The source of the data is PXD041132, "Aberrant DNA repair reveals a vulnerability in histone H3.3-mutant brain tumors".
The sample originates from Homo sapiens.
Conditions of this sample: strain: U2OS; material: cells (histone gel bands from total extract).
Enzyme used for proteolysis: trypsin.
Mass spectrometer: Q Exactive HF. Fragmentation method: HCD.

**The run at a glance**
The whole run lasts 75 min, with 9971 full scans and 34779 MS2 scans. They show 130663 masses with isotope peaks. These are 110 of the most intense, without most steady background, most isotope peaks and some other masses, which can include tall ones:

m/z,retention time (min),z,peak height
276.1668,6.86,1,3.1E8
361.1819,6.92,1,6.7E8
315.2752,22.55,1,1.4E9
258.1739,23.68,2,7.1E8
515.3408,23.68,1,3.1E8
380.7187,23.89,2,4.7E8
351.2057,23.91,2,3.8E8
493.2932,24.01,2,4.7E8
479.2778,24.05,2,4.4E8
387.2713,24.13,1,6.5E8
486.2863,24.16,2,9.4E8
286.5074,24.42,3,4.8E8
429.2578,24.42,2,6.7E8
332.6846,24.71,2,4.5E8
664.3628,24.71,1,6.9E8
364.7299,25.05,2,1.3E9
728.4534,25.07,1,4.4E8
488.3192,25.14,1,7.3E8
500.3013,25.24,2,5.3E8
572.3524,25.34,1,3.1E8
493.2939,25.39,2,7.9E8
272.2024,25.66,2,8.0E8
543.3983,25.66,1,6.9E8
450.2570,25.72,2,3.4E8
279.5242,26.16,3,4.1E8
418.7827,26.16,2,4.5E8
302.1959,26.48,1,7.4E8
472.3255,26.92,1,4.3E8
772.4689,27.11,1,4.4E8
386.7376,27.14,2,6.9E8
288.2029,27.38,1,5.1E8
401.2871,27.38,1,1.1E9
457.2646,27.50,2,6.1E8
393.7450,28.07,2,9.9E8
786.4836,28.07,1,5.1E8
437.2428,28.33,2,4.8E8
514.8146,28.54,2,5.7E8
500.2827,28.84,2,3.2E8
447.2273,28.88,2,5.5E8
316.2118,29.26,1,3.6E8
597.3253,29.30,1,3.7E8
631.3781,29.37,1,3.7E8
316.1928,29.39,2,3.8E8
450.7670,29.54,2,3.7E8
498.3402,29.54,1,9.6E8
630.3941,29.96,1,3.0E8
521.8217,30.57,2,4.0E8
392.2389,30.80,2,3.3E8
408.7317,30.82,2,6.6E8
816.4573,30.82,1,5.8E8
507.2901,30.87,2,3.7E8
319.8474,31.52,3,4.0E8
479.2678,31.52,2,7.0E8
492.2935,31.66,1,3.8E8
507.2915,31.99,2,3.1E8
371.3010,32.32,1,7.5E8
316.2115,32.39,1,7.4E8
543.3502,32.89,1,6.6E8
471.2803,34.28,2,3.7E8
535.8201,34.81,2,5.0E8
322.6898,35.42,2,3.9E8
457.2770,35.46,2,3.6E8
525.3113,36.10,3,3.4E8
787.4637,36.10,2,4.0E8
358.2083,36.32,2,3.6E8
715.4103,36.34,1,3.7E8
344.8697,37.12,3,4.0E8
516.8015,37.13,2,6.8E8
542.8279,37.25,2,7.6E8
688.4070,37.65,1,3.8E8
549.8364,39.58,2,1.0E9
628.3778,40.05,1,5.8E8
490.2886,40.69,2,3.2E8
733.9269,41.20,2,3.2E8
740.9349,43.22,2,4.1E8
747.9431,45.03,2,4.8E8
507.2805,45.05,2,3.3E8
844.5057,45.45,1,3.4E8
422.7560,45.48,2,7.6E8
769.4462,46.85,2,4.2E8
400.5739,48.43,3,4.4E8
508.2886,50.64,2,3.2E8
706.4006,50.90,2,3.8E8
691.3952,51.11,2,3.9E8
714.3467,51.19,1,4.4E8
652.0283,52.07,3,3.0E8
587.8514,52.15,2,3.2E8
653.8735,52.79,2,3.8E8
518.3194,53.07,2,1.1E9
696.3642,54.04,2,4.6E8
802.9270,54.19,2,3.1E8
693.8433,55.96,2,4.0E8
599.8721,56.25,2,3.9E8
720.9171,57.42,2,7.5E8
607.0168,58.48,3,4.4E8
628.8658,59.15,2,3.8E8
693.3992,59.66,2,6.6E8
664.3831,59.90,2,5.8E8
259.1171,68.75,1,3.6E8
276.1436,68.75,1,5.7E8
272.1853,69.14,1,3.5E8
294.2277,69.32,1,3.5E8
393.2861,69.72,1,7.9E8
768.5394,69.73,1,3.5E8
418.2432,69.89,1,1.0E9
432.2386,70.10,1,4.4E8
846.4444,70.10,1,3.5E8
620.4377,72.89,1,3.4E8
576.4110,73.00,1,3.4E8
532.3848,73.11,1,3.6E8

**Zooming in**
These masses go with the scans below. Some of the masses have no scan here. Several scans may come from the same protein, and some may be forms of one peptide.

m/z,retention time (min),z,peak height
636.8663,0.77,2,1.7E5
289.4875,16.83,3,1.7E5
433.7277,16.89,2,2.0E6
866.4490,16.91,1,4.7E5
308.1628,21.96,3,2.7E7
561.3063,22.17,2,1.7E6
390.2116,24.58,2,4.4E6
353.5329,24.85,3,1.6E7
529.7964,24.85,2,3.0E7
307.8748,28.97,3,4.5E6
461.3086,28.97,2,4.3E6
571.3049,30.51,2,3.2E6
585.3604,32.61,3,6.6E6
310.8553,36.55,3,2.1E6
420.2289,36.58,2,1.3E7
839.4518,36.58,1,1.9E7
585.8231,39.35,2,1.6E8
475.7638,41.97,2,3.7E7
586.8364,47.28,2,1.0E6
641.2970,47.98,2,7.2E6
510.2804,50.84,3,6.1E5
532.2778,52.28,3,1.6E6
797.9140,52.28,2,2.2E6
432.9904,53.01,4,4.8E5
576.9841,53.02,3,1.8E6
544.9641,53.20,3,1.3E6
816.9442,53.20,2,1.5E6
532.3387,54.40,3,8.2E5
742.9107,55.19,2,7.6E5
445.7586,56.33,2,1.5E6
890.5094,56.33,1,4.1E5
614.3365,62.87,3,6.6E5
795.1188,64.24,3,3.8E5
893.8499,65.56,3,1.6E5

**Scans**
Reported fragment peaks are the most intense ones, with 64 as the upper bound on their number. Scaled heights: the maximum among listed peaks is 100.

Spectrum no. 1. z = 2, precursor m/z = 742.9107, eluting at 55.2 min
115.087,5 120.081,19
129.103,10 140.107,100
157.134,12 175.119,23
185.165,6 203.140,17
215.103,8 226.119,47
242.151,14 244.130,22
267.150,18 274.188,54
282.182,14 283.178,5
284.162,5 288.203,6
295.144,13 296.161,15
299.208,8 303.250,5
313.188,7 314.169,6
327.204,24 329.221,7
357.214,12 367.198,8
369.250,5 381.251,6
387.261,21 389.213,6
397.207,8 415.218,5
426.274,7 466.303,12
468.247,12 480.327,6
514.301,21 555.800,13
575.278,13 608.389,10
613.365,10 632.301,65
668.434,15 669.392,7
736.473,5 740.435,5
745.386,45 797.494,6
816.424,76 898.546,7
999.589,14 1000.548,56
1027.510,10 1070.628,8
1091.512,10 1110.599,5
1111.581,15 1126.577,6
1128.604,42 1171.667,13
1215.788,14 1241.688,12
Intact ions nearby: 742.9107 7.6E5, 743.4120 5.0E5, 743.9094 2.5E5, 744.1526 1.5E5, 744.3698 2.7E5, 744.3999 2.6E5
Peptide matches:
1. GSVIQK(+56.03)ALGGEDVR [very likely]
Source protein: Alpha-2-HS-glycoprotein (AHSG, P12763, Bos taurus), a common contaminant
Annotation:
mz,ion
175.119,y1
274.188,y2
389.213,y3
575.278,y5
632.301,y6
745.386,y7
816.424,y8
1000.548,y9
1128.604,y10
1241.688,y11
244.130,b3
357.214,b4
669.392,b6
740.435,b7
1110.599,y10-H2O
1111.581,y10-NH3
555.800,y10-H2O(2+)
226.119,b3-H2O
468.247,b5-NH3
329.221,a4
215.103,internal-DV
242.151,internal-IQ
313.188,internal-QK(+56.03)
369.250,internal-K(+56.03)AL
426.274,internal-IQK(+56.03)

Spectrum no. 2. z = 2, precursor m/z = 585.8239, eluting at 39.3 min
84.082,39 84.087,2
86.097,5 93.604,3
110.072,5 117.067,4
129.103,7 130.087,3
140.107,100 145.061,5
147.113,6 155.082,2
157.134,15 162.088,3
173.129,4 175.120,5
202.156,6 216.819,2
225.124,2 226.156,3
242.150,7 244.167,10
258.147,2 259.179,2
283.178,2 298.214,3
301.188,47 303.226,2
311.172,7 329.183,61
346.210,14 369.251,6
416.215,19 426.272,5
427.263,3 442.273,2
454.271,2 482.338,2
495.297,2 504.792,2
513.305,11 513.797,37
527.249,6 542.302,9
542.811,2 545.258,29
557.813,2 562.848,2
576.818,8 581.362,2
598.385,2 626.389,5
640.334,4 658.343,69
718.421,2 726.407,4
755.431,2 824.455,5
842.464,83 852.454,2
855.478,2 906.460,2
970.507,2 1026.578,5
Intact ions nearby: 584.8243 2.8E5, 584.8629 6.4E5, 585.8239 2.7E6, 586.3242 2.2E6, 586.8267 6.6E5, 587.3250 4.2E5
Peptide matches:
1. SGK(+56.03)K(+56.03)LEDGPK [very likely]
Source protein: Elongation factor 1-alpha 1 (EEF1A1, P68104) (or a close relative)
Annotation:
mz,ion
147.113,y1
244.167,y2
301.188,y3
416.215,y4
545.258,y5
658.343,y6
842.464,y7
1026.578,y8
513.797,y8(2+)
542.302,y9(2+)
145.061,b2
329.183,b3
513.305,b4
626.389,b5
755.431,b6
129.103,y1-H2O
130.087,y1-NH3
226.156,y2-H2O
283.178,y3-H2O
527.249,y5-H2O
640.334,y6-H2O
824.455,y7-H2O
504.792,y8-H2O(2+)
311.172,b3-H2O
495.297,b4-H2O
852.454,b7-H2O
117.067,a2
576.818,precursor-H2O(2+)
155.082,internal-GP
242.150,internal-GK(+56.03)
298.214,internal-K(+56.03)L
369.251,internal-K(+56.03)K(+56.03)
426.272,internal-GK(+56.03)K(+56.03)
482.338,internal-K(+56.03)K(+56.03)L
84.082,K-NH3 immonium
86.097,L/I immonium

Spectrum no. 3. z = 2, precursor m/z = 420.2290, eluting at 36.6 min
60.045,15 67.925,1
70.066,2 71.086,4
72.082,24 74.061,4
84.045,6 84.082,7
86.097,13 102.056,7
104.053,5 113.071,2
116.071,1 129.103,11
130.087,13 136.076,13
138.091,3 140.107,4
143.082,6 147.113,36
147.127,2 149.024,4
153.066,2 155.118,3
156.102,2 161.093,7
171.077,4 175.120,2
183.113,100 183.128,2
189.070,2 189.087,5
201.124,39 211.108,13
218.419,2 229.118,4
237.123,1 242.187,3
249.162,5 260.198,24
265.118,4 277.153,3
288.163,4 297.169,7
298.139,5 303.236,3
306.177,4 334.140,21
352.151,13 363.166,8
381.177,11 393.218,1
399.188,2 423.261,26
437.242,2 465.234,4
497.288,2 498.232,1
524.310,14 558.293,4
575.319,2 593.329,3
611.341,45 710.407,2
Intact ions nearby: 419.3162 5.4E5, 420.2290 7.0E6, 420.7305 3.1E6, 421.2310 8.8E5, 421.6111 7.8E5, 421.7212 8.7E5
Peptide matches:
1. EVSTYIK [very likely]
Source protein: Elongation factor 1-alpha 1 (EEF1A1, P68104) (or a close relative)
Annotation:
mz,ion
147.113,y1
260.198,y2
423.261,y3
524.310,y4
611.341,y5
306.177,y5(2+)
710.407,y6
229.118,b2
129.103,y1-H2O
130.087,y1-NH3
242.187,y2-H2O
593.329,y5-H2O
297.169,y5-H2O(2+)
211.108,b2-H2O
298.139,b3-H2O
399.188,b4-H2O
102.056,a1
201.124,a2
161.093,internal-ST-CO
171.077,internal-ST-H2O
189.087,internal-ST
237.123,internal-TY-CO
249.162,internal-YI-CO
265.118,internal-TY
277.153,internal-YI
334.140,internal-STY-H2O
352.151,internal-STY
465.234,internal-STYI
60.045,S immonium
72.082,V immonium
74.061,T immonium
84.045,E-H2O immonium
84.082,K-NH3 immonium
86.097,L/I immonium
136.076,Y immonium

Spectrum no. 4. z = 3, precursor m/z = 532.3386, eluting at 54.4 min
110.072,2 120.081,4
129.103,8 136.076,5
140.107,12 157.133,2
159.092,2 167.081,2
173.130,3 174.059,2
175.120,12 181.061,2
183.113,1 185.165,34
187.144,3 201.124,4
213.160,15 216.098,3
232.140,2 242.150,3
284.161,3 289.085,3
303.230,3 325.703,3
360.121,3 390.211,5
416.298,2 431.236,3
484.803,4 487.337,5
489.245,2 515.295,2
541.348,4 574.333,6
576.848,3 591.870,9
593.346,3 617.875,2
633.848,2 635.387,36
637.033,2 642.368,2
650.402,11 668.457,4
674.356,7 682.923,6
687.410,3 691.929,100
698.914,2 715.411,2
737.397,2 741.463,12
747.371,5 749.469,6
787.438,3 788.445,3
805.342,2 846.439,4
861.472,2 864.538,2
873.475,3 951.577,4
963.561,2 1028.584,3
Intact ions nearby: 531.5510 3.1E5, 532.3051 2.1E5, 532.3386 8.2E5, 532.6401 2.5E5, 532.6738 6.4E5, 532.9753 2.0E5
Peptide matches:
1. LVLSTLSGRPVK(+56.03)IR [likely]
Source protein: RNA 3'-terminal phosphate cyclase-like protein (RCL1, Q9Y2P8), if the peptide is right
Annotation:
mz,ion
175.120,y1
484.803,y8(2+)
541.348,y9(2+)
591.870,y10(2+)
635.387,y11(2+)
691.929,y12(2+)
741.463,y13(2+)
213.160,b2
864.538,y7-NH3
951.577,y8-NH3
682.923,y12-H2O(2+)
185.165,a2
173.130,internal-LS-CO
183.113,internal-LS-H2O
201.124,internal-LS

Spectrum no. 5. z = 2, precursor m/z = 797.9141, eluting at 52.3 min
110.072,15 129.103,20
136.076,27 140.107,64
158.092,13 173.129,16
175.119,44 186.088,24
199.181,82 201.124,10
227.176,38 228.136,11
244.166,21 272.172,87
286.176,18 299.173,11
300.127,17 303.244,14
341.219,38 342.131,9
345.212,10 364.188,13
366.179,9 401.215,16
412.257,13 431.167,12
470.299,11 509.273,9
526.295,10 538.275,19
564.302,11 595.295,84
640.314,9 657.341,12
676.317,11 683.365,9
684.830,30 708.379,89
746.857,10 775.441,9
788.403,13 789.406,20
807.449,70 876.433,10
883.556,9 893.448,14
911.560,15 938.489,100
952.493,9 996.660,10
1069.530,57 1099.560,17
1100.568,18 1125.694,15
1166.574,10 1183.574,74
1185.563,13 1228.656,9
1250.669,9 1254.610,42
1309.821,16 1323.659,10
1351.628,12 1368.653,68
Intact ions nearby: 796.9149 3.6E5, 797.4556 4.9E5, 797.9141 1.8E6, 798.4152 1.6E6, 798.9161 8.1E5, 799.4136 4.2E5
Peptide matches:
1. LINANMMVLGHEPR [near certain]
Source protein: 26S proteasome non-ATPase regulatory subunit 14 (PSMD14, O00487)
Annotation:
mz,ion
175.119,y1
272.172,y2
401.215,y3
538.275,y4
595.295,y5
708.379,y6
807.449,y7
938.489,y8
1069.530,y9
1183.574,y10
1254.610,y11
1368.653,y12
684.830,y12(2+)
227.176,b2
341.219,b3
412.257,b4
526.295,b5
657.341,b6
1323.659,b12
158.092,y1-NH3
1351.628,y12-NH3
676.317,y12-NH3(2+)
509.273,b5-NH3
640.314,b6-NH3
199.181,a2
789.406,precursor-NH3(2+)
186.088,internal-NA
228.136,internal-IN
299.173,internal-INA
110.072,H immonium

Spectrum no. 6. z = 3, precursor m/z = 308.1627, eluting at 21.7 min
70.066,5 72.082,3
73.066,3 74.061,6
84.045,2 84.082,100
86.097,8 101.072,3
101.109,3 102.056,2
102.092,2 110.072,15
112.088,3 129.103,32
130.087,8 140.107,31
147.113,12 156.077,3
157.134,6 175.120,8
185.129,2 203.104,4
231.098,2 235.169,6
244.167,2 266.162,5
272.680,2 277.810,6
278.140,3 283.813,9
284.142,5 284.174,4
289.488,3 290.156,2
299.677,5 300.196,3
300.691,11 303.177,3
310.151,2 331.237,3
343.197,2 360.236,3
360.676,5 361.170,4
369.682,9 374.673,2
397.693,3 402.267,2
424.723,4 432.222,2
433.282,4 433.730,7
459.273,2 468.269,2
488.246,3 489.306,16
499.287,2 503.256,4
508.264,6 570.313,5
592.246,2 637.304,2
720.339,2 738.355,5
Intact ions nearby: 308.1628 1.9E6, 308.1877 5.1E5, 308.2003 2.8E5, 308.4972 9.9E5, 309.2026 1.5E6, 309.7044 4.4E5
Peptide matches:
1. K(+56.03)TESHHK [likely]
2. (+56.03)-KTESHHK [long shot]
These differ only in where the modification sits.
Source protein: Histone H2A type 1-D (H2AC7, P20671) (or a close relative)
Annotation under the best match:
mz,ion
147.113,y1
74.061,y1(2+)
284.174,y2
508.264,y4
637.304,y5
738.355,y6
369.682,y6(2+)
129.103,y1-H2O
130.087,y1-NH3
266.162,y2-H2O
310.151,y5-H2O(2+)
720.339,y6-H2O
360.676,y6-H2O(2+)
361.170,y6-NH3(2+)
157.134,a1
84.045,E-H2O immonium
84.082,K-NH3 immonium
101.109,K immonium
102.056,E immonium
110.072,H immonium

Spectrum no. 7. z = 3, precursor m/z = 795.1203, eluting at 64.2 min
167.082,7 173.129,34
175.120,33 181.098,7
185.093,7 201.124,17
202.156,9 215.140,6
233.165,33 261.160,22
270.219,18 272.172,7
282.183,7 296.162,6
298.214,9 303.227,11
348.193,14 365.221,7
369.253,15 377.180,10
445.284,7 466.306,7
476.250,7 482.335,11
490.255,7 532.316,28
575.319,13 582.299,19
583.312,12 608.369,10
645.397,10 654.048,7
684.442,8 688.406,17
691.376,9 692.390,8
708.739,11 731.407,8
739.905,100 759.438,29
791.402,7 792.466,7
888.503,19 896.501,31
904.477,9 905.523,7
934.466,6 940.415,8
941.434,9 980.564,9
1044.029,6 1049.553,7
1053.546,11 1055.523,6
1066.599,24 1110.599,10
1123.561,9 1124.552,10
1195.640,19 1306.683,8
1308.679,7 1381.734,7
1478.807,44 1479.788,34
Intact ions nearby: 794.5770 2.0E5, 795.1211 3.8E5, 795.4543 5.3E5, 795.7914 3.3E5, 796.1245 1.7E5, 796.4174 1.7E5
Peptide matches:
1. FLYK(+56.03)K(+56.03)LPSVEGLHAIVVSDR [very likely]
Source protein: Ragulator complex protein LAMTOR3 (LAMTOR3, Q9UHA4)
Annotation:
mz,ion
175.120,y1
377.180,y3
476.250,y4
575.319,y5
688.406,y6
759.438,y7
896.501,y8
1066.599,y10
1195.640,y11
1381.734,y13
691.376,y13(2+)
1478.807,y14
739.905,y14(2+)
888.503,y16(2+)
980.564,y17(2+)
654.048,y17(3+)
261.160,b2
792.466,b5
296.162,b4-NH3(2+)
233.165,a2
167.082,internal-PS-H2O
185.093,internal-PS
270.219,internal-K(+56.03)L-CO
298.214,internal-K(+56.03)L
348.193,internal-YK(+56.03)
369.253,internal-K(+56.03)K(+56.03)
482.335,internal-K(+56.03)K(+56.03)L
532.316,internal-YK(+56.03)K(+56.03)
583.312,internal-PSVEGL
645.397,internal-LYK(+56.03)K(+56.03)

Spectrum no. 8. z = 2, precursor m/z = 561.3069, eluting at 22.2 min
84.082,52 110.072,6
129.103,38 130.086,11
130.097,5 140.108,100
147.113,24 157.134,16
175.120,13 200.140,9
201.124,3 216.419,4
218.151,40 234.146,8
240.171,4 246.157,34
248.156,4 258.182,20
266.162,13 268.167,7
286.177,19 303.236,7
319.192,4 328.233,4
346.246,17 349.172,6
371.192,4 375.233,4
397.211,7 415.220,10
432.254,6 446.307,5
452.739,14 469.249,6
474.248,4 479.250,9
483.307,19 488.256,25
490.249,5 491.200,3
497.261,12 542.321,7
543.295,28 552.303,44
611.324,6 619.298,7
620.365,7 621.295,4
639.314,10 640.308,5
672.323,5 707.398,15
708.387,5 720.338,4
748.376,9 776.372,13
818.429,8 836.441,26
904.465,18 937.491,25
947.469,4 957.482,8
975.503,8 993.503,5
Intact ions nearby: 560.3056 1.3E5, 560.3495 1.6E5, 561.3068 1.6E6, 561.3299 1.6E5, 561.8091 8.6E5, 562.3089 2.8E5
Peptide matches:
1. K(+56.03)TESHHKAK [likely]
2. (+56.03)-KTESHHKAK [long shot]
These differ only in where the modification sits.
Source protein: Histone H2A type 1-D (H2AC7, P20671) (or a close relative)
Annotation under the best match:
mz,ion
147.113,y1
218.151,y2
346.246,y3
483.307,y4
620.365,y5
707.398,y6
836.441,y7
937.491,y8
469.249,y8(2+)
286.177,b2
415.220,b3
639.314,b5
776.372,b6
904.465,b7
452.739,b7(2+)
975.503,b8
488.256,b8(2+)
129.103,y1-H2O
130.086,y1-NH3
200.140,y2-H2O
201.124,y2-NH3
818.429,y7-H2O
268.167,b2-H2O
397.211,b3-H2O
479.250,b8-H2O(2+)
157.134,a1
258.182,a2
748.376,a6
552.303,precursor-H2O(2+)
266.162,internal-HK
491.200,internal-ESHH
84.082,K-NH3 immonium
110.072,H immonium

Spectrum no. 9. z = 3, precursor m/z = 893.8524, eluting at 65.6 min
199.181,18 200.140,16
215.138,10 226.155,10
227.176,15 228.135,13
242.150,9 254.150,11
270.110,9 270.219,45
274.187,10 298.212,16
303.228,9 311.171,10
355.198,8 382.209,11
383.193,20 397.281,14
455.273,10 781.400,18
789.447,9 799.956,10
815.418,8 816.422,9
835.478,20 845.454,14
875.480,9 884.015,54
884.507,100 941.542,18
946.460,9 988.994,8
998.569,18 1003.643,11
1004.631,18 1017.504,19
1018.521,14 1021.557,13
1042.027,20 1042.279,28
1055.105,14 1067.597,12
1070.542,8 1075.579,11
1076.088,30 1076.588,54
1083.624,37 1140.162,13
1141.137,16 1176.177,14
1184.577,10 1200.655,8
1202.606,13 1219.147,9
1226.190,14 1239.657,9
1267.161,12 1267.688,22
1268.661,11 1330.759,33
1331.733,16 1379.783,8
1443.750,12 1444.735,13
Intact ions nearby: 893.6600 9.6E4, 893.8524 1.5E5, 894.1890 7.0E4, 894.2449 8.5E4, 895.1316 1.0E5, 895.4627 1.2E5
Peptide matches:
1. NLTALGLNLVASGGTAK(+56.03)ALRDAGLAVR via the M+1 peak [toss-up]
Source protein: Bifunctional purine biosynthesis protein ATIC (ATIC, P31939), if the peptide is right
Annotation:
mz,ion
274.187,y2
799.956,y16(2+)
835.478,y17(2+)
941.542,y19(2+)
998.569,y20(2+)
1055.105,y21(2+)
1083.624,y22(2+)
1140.162,y23(2+)
1226.190,y25(2+)
228.135,b2
311.171,b3-H2O
382.209,b4-H2O
383.193,b4-NH3
200.140,a2
242.150,internal-ALG

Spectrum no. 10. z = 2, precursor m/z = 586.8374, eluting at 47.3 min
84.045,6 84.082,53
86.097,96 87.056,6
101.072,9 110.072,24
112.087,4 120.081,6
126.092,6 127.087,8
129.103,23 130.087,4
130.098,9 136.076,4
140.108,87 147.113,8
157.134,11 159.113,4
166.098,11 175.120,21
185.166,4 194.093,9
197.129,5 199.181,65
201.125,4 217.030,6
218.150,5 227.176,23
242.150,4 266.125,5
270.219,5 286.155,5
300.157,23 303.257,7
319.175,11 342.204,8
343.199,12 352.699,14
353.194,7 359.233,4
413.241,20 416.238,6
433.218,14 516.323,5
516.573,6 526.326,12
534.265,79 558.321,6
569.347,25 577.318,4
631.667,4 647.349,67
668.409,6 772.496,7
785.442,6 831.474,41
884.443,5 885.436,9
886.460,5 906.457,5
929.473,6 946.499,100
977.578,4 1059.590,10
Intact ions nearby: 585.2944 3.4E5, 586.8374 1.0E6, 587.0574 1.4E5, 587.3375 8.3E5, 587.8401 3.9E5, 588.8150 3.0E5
Peptide matches:
1. LLDK(+56.03)ITNGSR [very likely]
Source protein: RNA 3'-terminal phosphate cyclase-like protein (RCL1, Q9Y2P8)
Annotation:
mz,ion
175.120,y1
319.175,y3
433.218,y4
534.265,y5
647.349,y6
831.474,y7
416.238,y7(2+)
946.499,y8
1059.590,y9
227.176,b2
342.204,b3
526.326,b4
929.473,y8-NH3
199.181,a2
300.157,internal-DK(+56.03)
413.241,internal-LDK(+56.03)
86.097,L/I immonium
87.056,N immonium
112.087,R-NH3 immonium

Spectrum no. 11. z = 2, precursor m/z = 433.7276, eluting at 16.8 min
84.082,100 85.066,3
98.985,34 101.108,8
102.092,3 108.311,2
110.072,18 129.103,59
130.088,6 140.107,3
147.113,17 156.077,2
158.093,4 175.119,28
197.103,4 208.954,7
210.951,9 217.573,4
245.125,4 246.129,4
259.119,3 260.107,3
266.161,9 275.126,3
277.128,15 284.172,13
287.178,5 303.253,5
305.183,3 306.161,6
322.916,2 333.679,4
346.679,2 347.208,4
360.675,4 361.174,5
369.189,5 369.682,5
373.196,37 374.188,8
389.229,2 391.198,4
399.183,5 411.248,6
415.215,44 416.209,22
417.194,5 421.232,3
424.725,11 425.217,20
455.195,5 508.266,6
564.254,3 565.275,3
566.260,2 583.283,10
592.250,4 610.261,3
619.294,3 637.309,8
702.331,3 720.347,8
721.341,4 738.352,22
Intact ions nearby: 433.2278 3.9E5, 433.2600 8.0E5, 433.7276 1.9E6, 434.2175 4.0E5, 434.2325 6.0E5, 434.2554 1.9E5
Peptide matches:
1. KTESHHK [near certain]
Source protein: Histone H2A type 1-D (H2AC7, P20671) (or a close relative)
Annotation:
mz,ion
147.113,y1
284.172,y2
421.232,y3
508.266,y4
637.309,y5
738.352,y6
369.682,y6(2+)
583.283,b5
720.347,b6
360.675,b6(2+)
129.103,y1-H2O
130.088,y1-NH3
266.161,y2-H2O
619.294,y5-H2O
361.174,y6-NH3(2+)
565.275,b5-H2O
566.260,b5-NH3
702.331,b6-H2O
101.108,a1
424.725,precursor-H2O(2+)
425.217,precursor-NH3(2+)
84.082,K-NH3 immonium
110.072,H immonium

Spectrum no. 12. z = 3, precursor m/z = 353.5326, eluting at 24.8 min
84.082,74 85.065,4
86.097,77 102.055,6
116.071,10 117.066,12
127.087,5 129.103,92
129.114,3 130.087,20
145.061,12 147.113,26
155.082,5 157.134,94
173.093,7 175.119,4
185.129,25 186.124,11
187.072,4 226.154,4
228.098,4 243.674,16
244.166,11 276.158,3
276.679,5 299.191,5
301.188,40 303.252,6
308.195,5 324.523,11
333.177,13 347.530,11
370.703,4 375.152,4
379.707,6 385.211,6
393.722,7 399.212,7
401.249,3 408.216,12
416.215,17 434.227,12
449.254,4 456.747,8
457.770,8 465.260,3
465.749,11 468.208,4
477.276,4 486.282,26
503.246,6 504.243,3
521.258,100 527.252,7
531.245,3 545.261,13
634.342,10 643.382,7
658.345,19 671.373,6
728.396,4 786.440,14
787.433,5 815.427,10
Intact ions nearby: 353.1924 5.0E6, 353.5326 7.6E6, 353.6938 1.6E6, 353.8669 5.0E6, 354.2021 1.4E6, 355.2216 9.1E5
Against scan 2, this peptide measures about 112.06 Da lighter. Recurring here: scan 2's b2, y1, y2, y3, y4, y5 and y6. Moved by the same mass, divided by the ion's charge: scan 2's b4 to 401.249, b6 to 643.382, y8(2+) to 457.770, y9(2+) to 486.282.
Peptide matches:
1. SGKKLEDGPK [near certain]
Source protein: Elongation factor 1-alpha 1 (EEF1A1, P68104) (or a close relative)
Annotation:
mz,ion
147.113,y1
244.166,y2
301.188,y3
416.215,y4
545.261,y5
658.345,y6
786.440,y7
393.722,y7(2+)
457.770,y8(2+)
486.282,y9(2+)
324.523,y9(3+)
145.061,b2
401.249,b4
643.382,b6
379.707,b7(2+)
815.427,b8
408.216,b8(2+)
456.747,b9(2+)
129.103,y1-H2O
130.087,y1-NH3
226.154,y2-H2O
527.252,y5-H2O
385.211,y7-NH3(2+)
449.254,y8-NH3(2+)
477.276,y9-H2O(2+)
370.703,b7-H2O(2+)
399.212,b8-H2O(2+)
117.066,a2
787.433,a8
347.530,precursor-H2O(3+)
84.082,K-NH3 immonium
86.097,L/I immonium
102.055,E immonium

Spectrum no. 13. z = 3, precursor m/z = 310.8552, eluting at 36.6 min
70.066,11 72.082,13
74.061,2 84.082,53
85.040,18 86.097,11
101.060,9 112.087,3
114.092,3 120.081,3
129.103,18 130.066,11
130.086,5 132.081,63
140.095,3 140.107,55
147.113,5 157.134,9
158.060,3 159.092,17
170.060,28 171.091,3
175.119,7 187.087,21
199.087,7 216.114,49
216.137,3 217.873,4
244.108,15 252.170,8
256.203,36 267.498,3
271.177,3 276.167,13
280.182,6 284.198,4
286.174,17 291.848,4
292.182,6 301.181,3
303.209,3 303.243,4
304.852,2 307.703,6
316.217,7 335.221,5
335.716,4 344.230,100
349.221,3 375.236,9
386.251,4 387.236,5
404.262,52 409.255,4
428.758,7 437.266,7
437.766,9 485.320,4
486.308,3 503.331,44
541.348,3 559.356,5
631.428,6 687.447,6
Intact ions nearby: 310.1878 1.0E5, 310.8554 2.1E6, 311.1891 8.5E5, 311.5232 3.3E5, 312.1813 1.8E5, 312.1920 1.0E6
Peptide matches:
1. GWK(+56.03)VTRK [very likely]
Source protein: Elongation factor 1-alpha 1 (EEF1A1, P68104) (or a close relative)
Annotation:
mz,ion
147.113,y1
74.061,y1(2+)
404.262,y3
503.331,y4
252.170,y4(2+)
687.447,y5
344.230,y5(2+)
437.266,y6(2+)
291.848,y6(3+)
244.108,b2
129.103,y1-H2O
130.086,y1-NH3
386.251,y3-H2O
387.236,y3-NH3
485.320,y4-H2O
486.308,y4-NH3
335.221,y5-H2O(2+)
335.716,y5-NH3(2+)
428.758,y6-NH3(2+)
216.114,a2
304.852,precursor-H2O(3+)
256.203,internal-K(+56.03)V-CO
284.198,internal-K(+56.03)V
541.348,internal-K(+56.03)VTR
72.082,V immonium
84.082,K-NH3 immonium
112.087,R-NH3 immonium
159.092,W immonium

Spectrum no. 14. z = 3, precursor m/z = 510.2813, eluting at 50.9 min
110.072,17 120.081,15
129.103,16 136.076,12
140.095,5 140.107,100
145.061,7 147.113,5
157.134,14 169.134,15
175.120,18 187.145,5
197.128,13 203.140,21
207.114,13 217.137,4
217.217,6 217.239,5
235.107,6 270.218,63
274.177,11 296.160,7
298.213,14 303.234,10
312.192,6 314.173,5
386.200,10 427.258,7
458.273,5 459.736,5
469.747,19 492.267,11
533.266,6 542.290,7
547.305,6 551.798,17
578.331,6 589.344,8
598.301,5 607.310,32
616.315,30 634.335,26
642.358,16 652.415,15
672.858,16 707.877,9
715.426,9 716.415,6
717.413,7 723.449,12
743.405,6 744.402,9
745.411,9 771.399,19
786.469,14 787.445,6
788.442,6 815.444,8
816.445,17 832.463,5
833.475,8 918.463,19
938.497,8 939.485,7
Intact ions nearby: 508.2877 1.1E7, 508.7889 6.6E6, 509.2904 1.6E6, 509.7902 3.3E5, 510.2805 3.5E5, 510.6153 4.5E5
Peptide matches:
1. K(+56.03)IEK(+56.03)FHSQLMR [very likely]
Source protein: Signal recognition particle 9 kDa protein (SRP9, P49458)
Annotation:
mz,ion
175.120,y1
547.305,y4
634.335,y5
771.399,y6
386.200,y6(2+)
918.463,y7
459.736,y7(2+)
551.798,y8(2+)
616.315,y9(2+)
672.858,y10(2+)
298.213,b2
427.258,b3
607.310,y9-H2O(2+)
157.134,a1
270.218,a2
598.301,internal-EK(+56.03)FH
110.072,H immonium
120.081,F immonium

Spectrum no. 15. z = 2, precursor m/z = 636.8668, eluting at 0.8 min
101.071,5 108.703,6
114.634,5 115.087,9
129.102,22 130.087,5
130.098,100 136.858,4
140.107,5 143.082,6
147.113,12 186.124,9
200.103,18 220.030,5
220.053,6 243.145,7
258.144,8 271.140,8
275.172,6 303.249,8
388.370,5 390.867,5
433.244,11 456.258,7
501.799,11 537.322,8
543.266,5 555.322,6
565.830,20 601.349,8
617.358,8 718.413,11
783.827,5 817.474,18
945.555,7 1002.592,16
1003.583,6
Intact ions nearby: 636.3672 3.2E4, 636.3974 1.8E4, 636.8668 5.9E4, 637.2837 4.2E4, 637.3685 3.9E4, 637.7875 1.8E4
Peptide matches:
1. AAGAGKVTK(+56.03)SAQK [very likely]
Source protein: Elongation factor 1-alpha 1 (EEF1A1, P68104) (or a close relative)
Annotation:
mz,ion
147.113,y1
275.172,y2
433.244,y4
617.358,y5
718.413,y6
817.474,y7
1002.592,y9
501.799,y9(2+)
537.322,y10(2+)
565.830,y11(2+)
601.349,y12(2+)
143.082,b2
200.103,b3
271.140,b4
456.258,b6
555.322,b7
129.102,y1-H2O
130.087,y1-NH3
258.144,y2-NH3
115.087,a2
243.145,a4
186.124,internal-GK
101.071,Q immonium

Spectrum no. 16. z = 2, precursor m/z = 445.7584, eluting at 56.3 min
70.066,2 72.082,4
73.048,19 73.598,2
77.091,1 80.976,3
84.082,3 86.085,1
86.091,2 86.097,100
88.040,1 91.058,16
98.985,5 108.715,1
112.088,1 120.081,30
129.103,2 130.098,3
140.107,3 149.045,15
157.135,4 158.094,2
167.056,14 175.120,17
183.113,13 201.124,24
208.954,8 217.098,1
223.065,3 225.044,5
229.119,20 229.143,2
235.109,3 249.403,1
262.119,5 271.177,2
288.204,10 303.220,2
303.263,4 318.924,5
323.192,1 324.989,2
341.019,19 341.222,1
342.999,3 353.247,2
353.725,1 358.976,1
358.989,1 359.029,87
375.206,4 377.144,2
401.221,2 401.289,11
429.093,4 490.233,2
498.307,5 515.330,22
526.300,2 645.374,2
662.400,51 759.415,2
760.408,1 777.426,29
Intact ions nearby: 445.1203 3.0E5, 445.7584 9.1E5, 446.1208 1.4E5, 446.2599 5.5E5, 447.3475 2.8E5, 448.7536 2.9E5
Peptide matches:
1. LDFNLIR [near certain]
Source protein: Bifunctional purine biosynthesis protein ATIC (ATIC, P31939)
Annotation:
mz,ion
175.120,y1
288.204,y2
401.289,y3
515.330,y4
662.400,y5
777.426,y6
229.119,b2
490.233,b4
158.094,y1-NH3
271.177,y2-NH3
498.307,y4-NH3
645.374,y5-NH3
323.192,y5-NH3(2+)
759.415,y6-H2O
760.408,y6-NH3
201.124,a2
262.119,internal-FN
341.222,internal-NLI
375.206,internal-FNL
377.144,internal-DFN
86.097,L/I immonium
88.040,D immonium
112.088,R-NH3 immonium
120.081,F immonium

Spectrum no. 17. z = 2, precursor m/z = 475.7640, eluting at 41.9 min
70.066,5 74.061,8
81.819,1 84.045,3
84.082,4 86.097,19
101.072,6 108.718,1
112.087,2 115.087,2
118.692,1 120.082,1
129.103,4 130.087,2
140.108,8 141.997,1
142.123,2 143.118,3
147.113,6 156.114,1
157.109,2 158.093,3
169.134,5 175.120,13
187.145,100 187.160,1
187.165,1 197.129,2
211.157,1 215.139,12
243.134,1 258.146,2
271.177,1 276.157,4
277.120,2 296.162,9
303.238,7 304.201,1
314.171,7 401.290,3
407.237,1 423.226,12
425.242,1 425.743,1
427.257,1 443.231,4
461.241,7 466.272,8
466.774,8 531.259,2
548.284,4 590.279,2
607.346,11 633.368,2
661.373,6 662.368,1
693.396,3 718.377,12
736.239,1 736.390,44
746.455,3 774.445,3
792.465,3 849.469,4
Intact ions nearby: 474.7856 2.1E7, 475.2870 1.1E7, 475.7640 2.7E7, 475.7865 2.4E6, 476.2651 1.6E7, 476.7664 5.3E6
Peptide matches:
1. TIEK(+56.03)FEK [very likely]
Source protein: Elongation factor 1-alpha 1 (EEF1A1, P68104) (or a close relative)
Annotation:
mz,ion
147.113,y1
276.157,y2
423.226,y3
607.346,y4
736.390,y5
849.469,y6
425.242,y6(2+)
215.139,b2
129.103,y1-H2O
130.087,y1-NH3
258.146,y2-H2O
718.377,y5-H2O
197.129,b2-H2O
74.061,a1
187.145,a2
243.134,internal-IE
277.120,internal-FE
296.162,internal-EK(+56.03)-H2O
314.171,internal-EK(+56.03)
427.257,internal-IEK(+56.03)
443.231,internal-EK(+56.03)F-H2O
461.241,internal-EK(+56.03)F
84.045,E-H2O immonium
84.082,K-NH3 immonium
86.097,L/I immonium
120.082,F immonium
425.743,y6(2+)+i

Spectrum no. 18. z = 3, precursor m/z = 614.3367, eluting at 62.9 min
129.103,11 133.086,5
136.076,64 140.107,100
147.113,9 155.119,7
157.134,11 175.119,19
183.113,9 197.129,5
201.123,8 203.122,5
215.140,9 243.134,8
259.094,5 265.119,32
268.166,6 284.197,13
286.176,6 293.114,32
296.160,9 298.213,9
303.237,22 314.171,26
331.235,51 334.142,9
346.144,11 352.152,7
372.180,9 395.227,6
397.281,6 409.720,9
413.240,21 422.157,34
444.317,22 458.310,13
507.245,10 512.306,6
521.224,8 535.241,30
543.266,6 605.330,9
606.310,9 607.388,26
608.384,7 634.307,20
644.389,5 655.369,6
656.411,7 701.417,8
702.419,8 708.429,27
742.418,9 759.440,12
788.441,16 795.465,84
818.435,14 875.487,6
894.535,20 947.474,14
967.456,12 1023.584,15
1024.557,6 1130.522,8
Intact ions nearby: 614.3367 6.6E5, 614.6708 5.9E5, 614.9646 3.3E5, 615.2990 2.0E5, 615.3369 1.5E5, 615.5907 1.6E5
Peptide matches:
1. YEEIVK(+56.03)EVSTYIK(+56.03)K [very likely]
Source protein: Elongation factor 1-alpha 1 (EEF1A1, P68104) (or a close relative)
Annotation:
mz,ion
147.113,y1
331.235,y2
444.317,y3
607.388,y4
708.429,y5
795.465,y6
894.535,y7
1023.584,y8
293.114,b2
422.157,b3
535.241,b4
634.307,b5
818.435,b6
409.720,b6(2+)
947.474,b7
129.103,y1-H2O
701.417,y11-H2O(2+)
265.119,a2
507.245,a4
215.140,internal-EI-CO
243.134,internal-EI
259.094,internal-EE
284.197,internal-VK(+56.03)
286.176,internal-K(+56.03)E-CO
296.160,internal-K(+56.03)E-H2O
298.213,internal-IK(+56.03)
314.171,internal-K(+56.03)E
334.142,internal-STY-H2O
352.152,internal-STY
372.180,internal-EEI
395.227,internal-VK(+56.03)E-H2O
397.281,internal-IVK(+56.03)
413.240,internal-VK(+56.03)E
512.306,internal-VK(+56.03)EV
136.076,Y immonium

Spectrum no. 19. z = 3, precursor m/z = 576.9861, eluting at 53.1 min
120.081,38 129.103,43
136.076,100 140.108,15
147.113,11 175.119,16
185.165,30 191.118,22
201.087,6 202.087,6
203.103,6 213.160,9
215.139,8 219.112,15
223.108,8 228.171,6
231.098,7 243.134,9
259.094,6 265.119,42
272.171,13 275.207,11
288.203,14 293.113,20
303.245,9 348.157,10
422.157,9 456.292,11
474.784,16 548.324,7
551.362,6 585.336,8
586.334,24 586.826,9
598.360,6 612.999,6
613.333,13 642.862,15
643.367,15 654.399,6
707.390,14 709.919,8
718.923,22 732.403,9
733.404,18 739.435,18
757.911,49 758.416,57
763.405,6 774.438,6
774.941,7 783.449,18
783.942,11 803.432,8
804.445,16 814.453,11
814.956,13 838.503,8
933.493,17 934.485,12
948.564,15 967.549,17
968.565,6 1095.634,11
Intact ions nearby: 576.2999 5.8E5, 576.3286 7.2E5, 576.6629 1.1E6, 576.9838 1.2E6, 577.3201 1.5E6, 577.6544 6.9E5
Compared with scan 18, the neutral mass is about 112.05 Da lighter. The peaks in common include scan 18's b2, b3 and y1.
Peptide matches:
1. YEEIVKEVSTYIKK [near certain]
Source protein: Elongation factor 1-alpha 1 (EEF1A1, P68104) (or a close relative)
Annotation:
mz,ion
147.113,y1
275.207,y2
551.362,y4
739.435,y6
838.503,y7
967.549,y8
1095.634,y9
548.324,y9(2+)
654.399,y11(2+)
718.923,y12(2+)
783.449,y13(2+)
293.113,b2
422.157,b3
129.103,y1-H2O
709.919,y12-H2O(2+)
774.438,y13-H2O(2+)
774.941,y13-NH3(2+)
265.119,a2
136.076,Y immonium

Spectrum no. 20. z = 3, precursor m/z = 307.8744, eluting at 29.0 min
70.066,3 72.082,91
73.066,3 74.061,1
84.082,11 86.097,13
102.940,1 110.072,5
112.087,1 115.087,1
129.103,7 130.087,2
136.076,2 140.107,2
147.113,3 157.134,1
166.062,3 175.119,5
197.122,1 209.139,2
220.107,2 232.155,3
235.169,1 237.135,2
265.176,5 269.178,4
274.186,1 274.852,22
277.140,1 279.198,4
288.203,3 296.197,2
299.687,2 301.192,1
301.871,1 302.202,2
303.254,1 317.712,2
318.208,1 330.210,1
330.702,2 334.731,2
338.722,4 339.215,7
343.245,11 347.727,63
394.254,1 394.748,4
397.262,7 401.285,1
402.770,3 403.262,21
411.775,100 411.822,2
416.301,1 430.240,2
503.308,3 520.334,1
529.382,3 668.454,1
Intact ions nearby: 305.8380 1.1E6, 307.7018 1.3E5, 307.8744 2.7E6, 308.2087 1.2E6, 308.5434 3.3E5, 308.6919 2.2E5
Peptide matches:
1. VHRLLRK [near certain]
Source protein: Histone H2A type 1-D (H2AC7, P20671) (or a close relative)
Annotation:
mz,ion
147.113,y1
74.061,y1(2+)
416.301,y3
529.382,y4
343.245,y5(2+)
411.775,y6(2+)
274.852,y6(3+)
237.135,b2
197.122,b3(2+)
129.103,y1-H2O
130.087,y1-NH3
668.454,y5-NH3
334.731,y5-NH3(2+)
403.262,y6-NH3(2+)
209.139,a2
301.871,precursor-H2O(3+)
302.202,precursor-NH3(3+)
520.334,internal-HRLL
72.082,V immonium
84.082,K-NH3 immonium
86.097,L/I immonium
110.072,H immonium
112.087,R-NH3 immonium

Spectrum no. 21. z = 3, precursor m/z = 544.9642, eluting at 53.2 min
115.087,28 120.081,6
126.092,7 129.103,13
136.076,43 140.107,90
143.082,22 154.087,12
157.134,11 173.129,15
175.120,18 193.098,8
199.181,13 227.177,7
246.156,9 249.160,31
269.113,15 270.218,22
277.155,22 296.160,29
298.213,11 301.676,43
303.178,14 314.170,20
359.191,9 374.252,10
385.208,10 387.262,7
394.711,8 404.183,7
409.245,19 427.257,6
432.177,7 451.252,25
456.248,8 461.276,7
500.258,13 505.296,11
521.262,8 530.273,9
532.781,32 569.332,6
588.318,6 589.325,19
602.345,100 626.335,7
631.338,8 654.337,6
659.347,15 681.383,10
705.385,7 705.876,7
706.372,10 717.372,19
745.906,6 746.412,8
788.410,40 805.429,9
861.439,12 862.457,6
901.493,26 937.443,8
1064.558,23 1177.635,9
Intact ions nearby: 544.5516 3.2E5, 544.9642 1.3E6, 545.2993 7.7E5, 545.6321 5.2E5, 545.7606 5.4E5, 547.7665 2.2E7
Peptide matches:
1. AAEK(+56.03)LYLADPMKAR [very likely]
Source protein: Signal recognition particle 9 kDa protein (SRP9, P49458)
Annotation:
mz,ion
175.120,y1
246.156,y2
374.252,y3
505.296,y4
602.345,y5
301.676,y5(2+)
717.372,y6
359.191,y6(2+)
788.410,y7
394.711,y7(2+)
901.493,y8
451.252,y8(2+)
1064.558,y9
532.781,y9(2+)
1177.635,y10
589.325,y10(2+)
681.383,y11(2+)
745.906,y12(2+)
143.082,b2
456.248,b4
569.332,b5
115.087,a2
249.160,internal-LY-CO
270.218,internal-K(+56.03)L-CO
277.155,internal-LY
296.160,internal-EK(+56.03)-H2O
298.213,internal-K(+56.03)L
314.170,internal-EK(+56.03)
385.208,internal-AEK(+56.03)
409.245,internal-EK(+56.03)L-H2O
427.257,internal-EK(+56.03)L
461.276,internal-K(+56.03)LY
136.076,Y immonium
746.412,y12(2+)+i

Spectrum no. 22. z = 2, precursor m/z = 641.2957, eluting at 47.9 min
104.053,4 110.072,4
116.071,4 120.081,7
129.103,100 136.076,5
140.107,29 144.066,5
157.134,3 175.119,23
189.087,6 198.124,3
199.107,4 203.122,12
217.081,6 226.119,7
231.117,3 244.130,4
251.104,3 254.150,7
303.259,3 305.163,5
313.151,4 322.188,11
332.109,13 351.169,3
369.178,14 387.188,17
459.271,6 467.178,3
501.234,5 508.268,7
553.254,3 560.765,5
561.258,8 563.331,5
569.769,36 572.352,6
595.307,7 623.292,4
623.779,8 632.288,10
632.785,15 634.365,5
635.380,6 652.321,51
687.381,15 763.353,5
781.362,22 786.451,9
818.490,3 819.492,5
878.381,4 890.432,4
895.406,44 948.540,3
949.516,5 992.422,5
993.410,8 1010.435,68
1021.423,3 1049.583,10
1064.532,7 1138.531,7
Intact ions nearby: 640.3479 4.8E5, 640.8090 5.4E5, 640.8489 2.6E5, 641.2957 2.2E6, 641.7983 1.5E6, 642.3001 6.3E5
Peptide matches:
1. SK(+56.03)DNEGSWFR [very likely]
Source protein: Protein NipSnap homolog 1 (NIPSNAP1, Q9BPW8)
Annotation:
mz,ion
175.119,y1
322.188,y2
508.268,y3
652.321,y5
781.362,y6
895.406,y7
1010.435,y8
387.188,b3
501.234,b4
305.163,y2-NH3
763.353,y6-H2O
878.381,y7-NH3
992.422,y8-H2O
993.410,y8-NH3
254.150,b2-H2O
369.178,b3-H2O
632.288,precursor-H2O(2+)
632.785,precursor-NH3(2+)
120.081,F immonium

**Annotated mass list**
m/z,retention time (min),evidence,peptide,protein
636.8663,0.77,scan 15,AAGAGKVTK(+56.03)SAQK,EEF1A1 (or a close relative)
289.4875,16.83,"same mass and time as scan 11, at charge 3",KTESHHK,H2AC7 (or a close relative)
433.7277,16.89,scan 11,KTESHHK,H2AC7 (or a close relative)
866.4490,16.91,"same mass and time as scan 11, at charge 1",KTESHHK,H2AC7 (or a close relative)
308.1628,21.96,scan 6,K(+56.03)TESHHK (site uncertain),H2AC7 (or a close relative)
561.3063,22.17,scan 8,K(+56.03)TESHHKAK (site uncertain),H2AC7 (or a close relative)
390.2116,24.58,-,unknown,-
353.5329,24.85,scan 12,SGKKLEDGPK,EEF1A1 (or a close relative)
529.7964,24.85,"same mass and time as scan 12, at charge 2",SGKKLEDGPK,EEF1A1 (or a close relative)
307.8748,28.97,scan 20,VHRLLRK,H2AC7 (or a close relative)
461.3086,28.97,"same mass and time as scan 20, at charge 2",VHRLLRK,H2AC7 (or a close relative)
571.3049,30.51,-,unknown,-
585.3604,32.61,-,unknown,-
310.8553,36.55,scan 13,GWK(+56.03)VTRK,EEF1A1 (or a close relative)
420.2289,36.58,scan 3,EVSTYIK,EEF1A1 (or a close relative)
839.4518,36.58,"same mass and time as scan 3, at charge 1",EVSTYIK,EEF1A1 (or a close relative)
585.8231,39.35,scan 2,SGK(+56.03)K(+56.03)LEDGPK,EEF1A1 (or a close relative)
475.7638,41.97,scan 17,TIEK(+56.03)FEK,EEF1A1 (or a close relative)
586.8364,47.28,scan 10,LLDK(+56.03)ITNGSR,RCL1
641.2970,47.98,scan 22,SK(+56.03)DNEGSWFR,NIPSNAP1
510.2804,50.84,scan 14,K(+56.03)IEK(+56.03)FHSQLMR,SRP9
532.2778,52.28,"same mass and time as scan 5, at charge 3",LINANMMVLGHEPR,PSMD14
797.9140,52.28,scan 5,LINANMMVLGHEPR,PSMD14
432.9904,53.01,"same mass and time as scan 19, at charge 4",YEEIVKEVSTYIKK,EEF1A1 (or a close relative)
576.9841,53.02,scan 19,YEEIVKEVSTYIKK,EEF1A1 (or a close relative)
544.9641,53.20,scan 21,AAEK(+56.03)LYLADPMKAR,SRP9
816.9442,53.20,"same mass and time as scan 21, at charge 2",AAEK(+56.03)LYLADPMKAR,SRP9
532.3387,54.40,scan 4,LVLSTLSGRPVK(+56.03)IR (uncertain),"RCL1, if the peptide is right"
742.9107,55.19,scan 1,GSVIQK(+56.03)ALGGEDVR,"AHSG of Bos taurus, a contaminant"
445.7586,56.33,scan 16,LDFNLIR,ATIC
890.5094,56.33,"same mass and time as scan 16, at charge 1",LDFNLIR,ATIC
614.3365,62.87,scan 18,YEEIVK(+56.03)EVSTYIK(+56.03)K,EEF1A1 (or a close relative)
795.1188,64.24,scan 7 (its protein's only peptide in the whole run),FLYK(+56.03)K(+56.03)LPSVEGLHAIVVSDR,LAMTOR3 (rests on one peptide)
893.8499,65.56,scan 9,NLTALGLNLVASGGTAK(+56.03)ALRDAGLAVR via the M+1 peak (only a guess),"ATIC, if the peptide is right"

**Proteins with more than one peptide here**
- Scans 2, 3, 12, 13, 15, 17, 18 and 19: 6 peptides of Elongation factor 1-alpha 1 (EEF1A1, P68104). These scans cover residues 38-44, 167-180, 213-219, 383-392 and 445-457 of its 462 residues. Each could also come from a close relative.
- Scans 6, 8, 11 and 20: 3 peptides of Histone H2A type 1-D (H2AC7, P20671). These scans cover residues 31-37 and 120-128 of its 130 residues. Each could also come from a close relative.
- Scans 14 and 21: 2 peptides of Signal recognition particle 9 kDa protein (SRP9, P49458). These scans cover residues 13-26 and 61-71 of its 86 residues.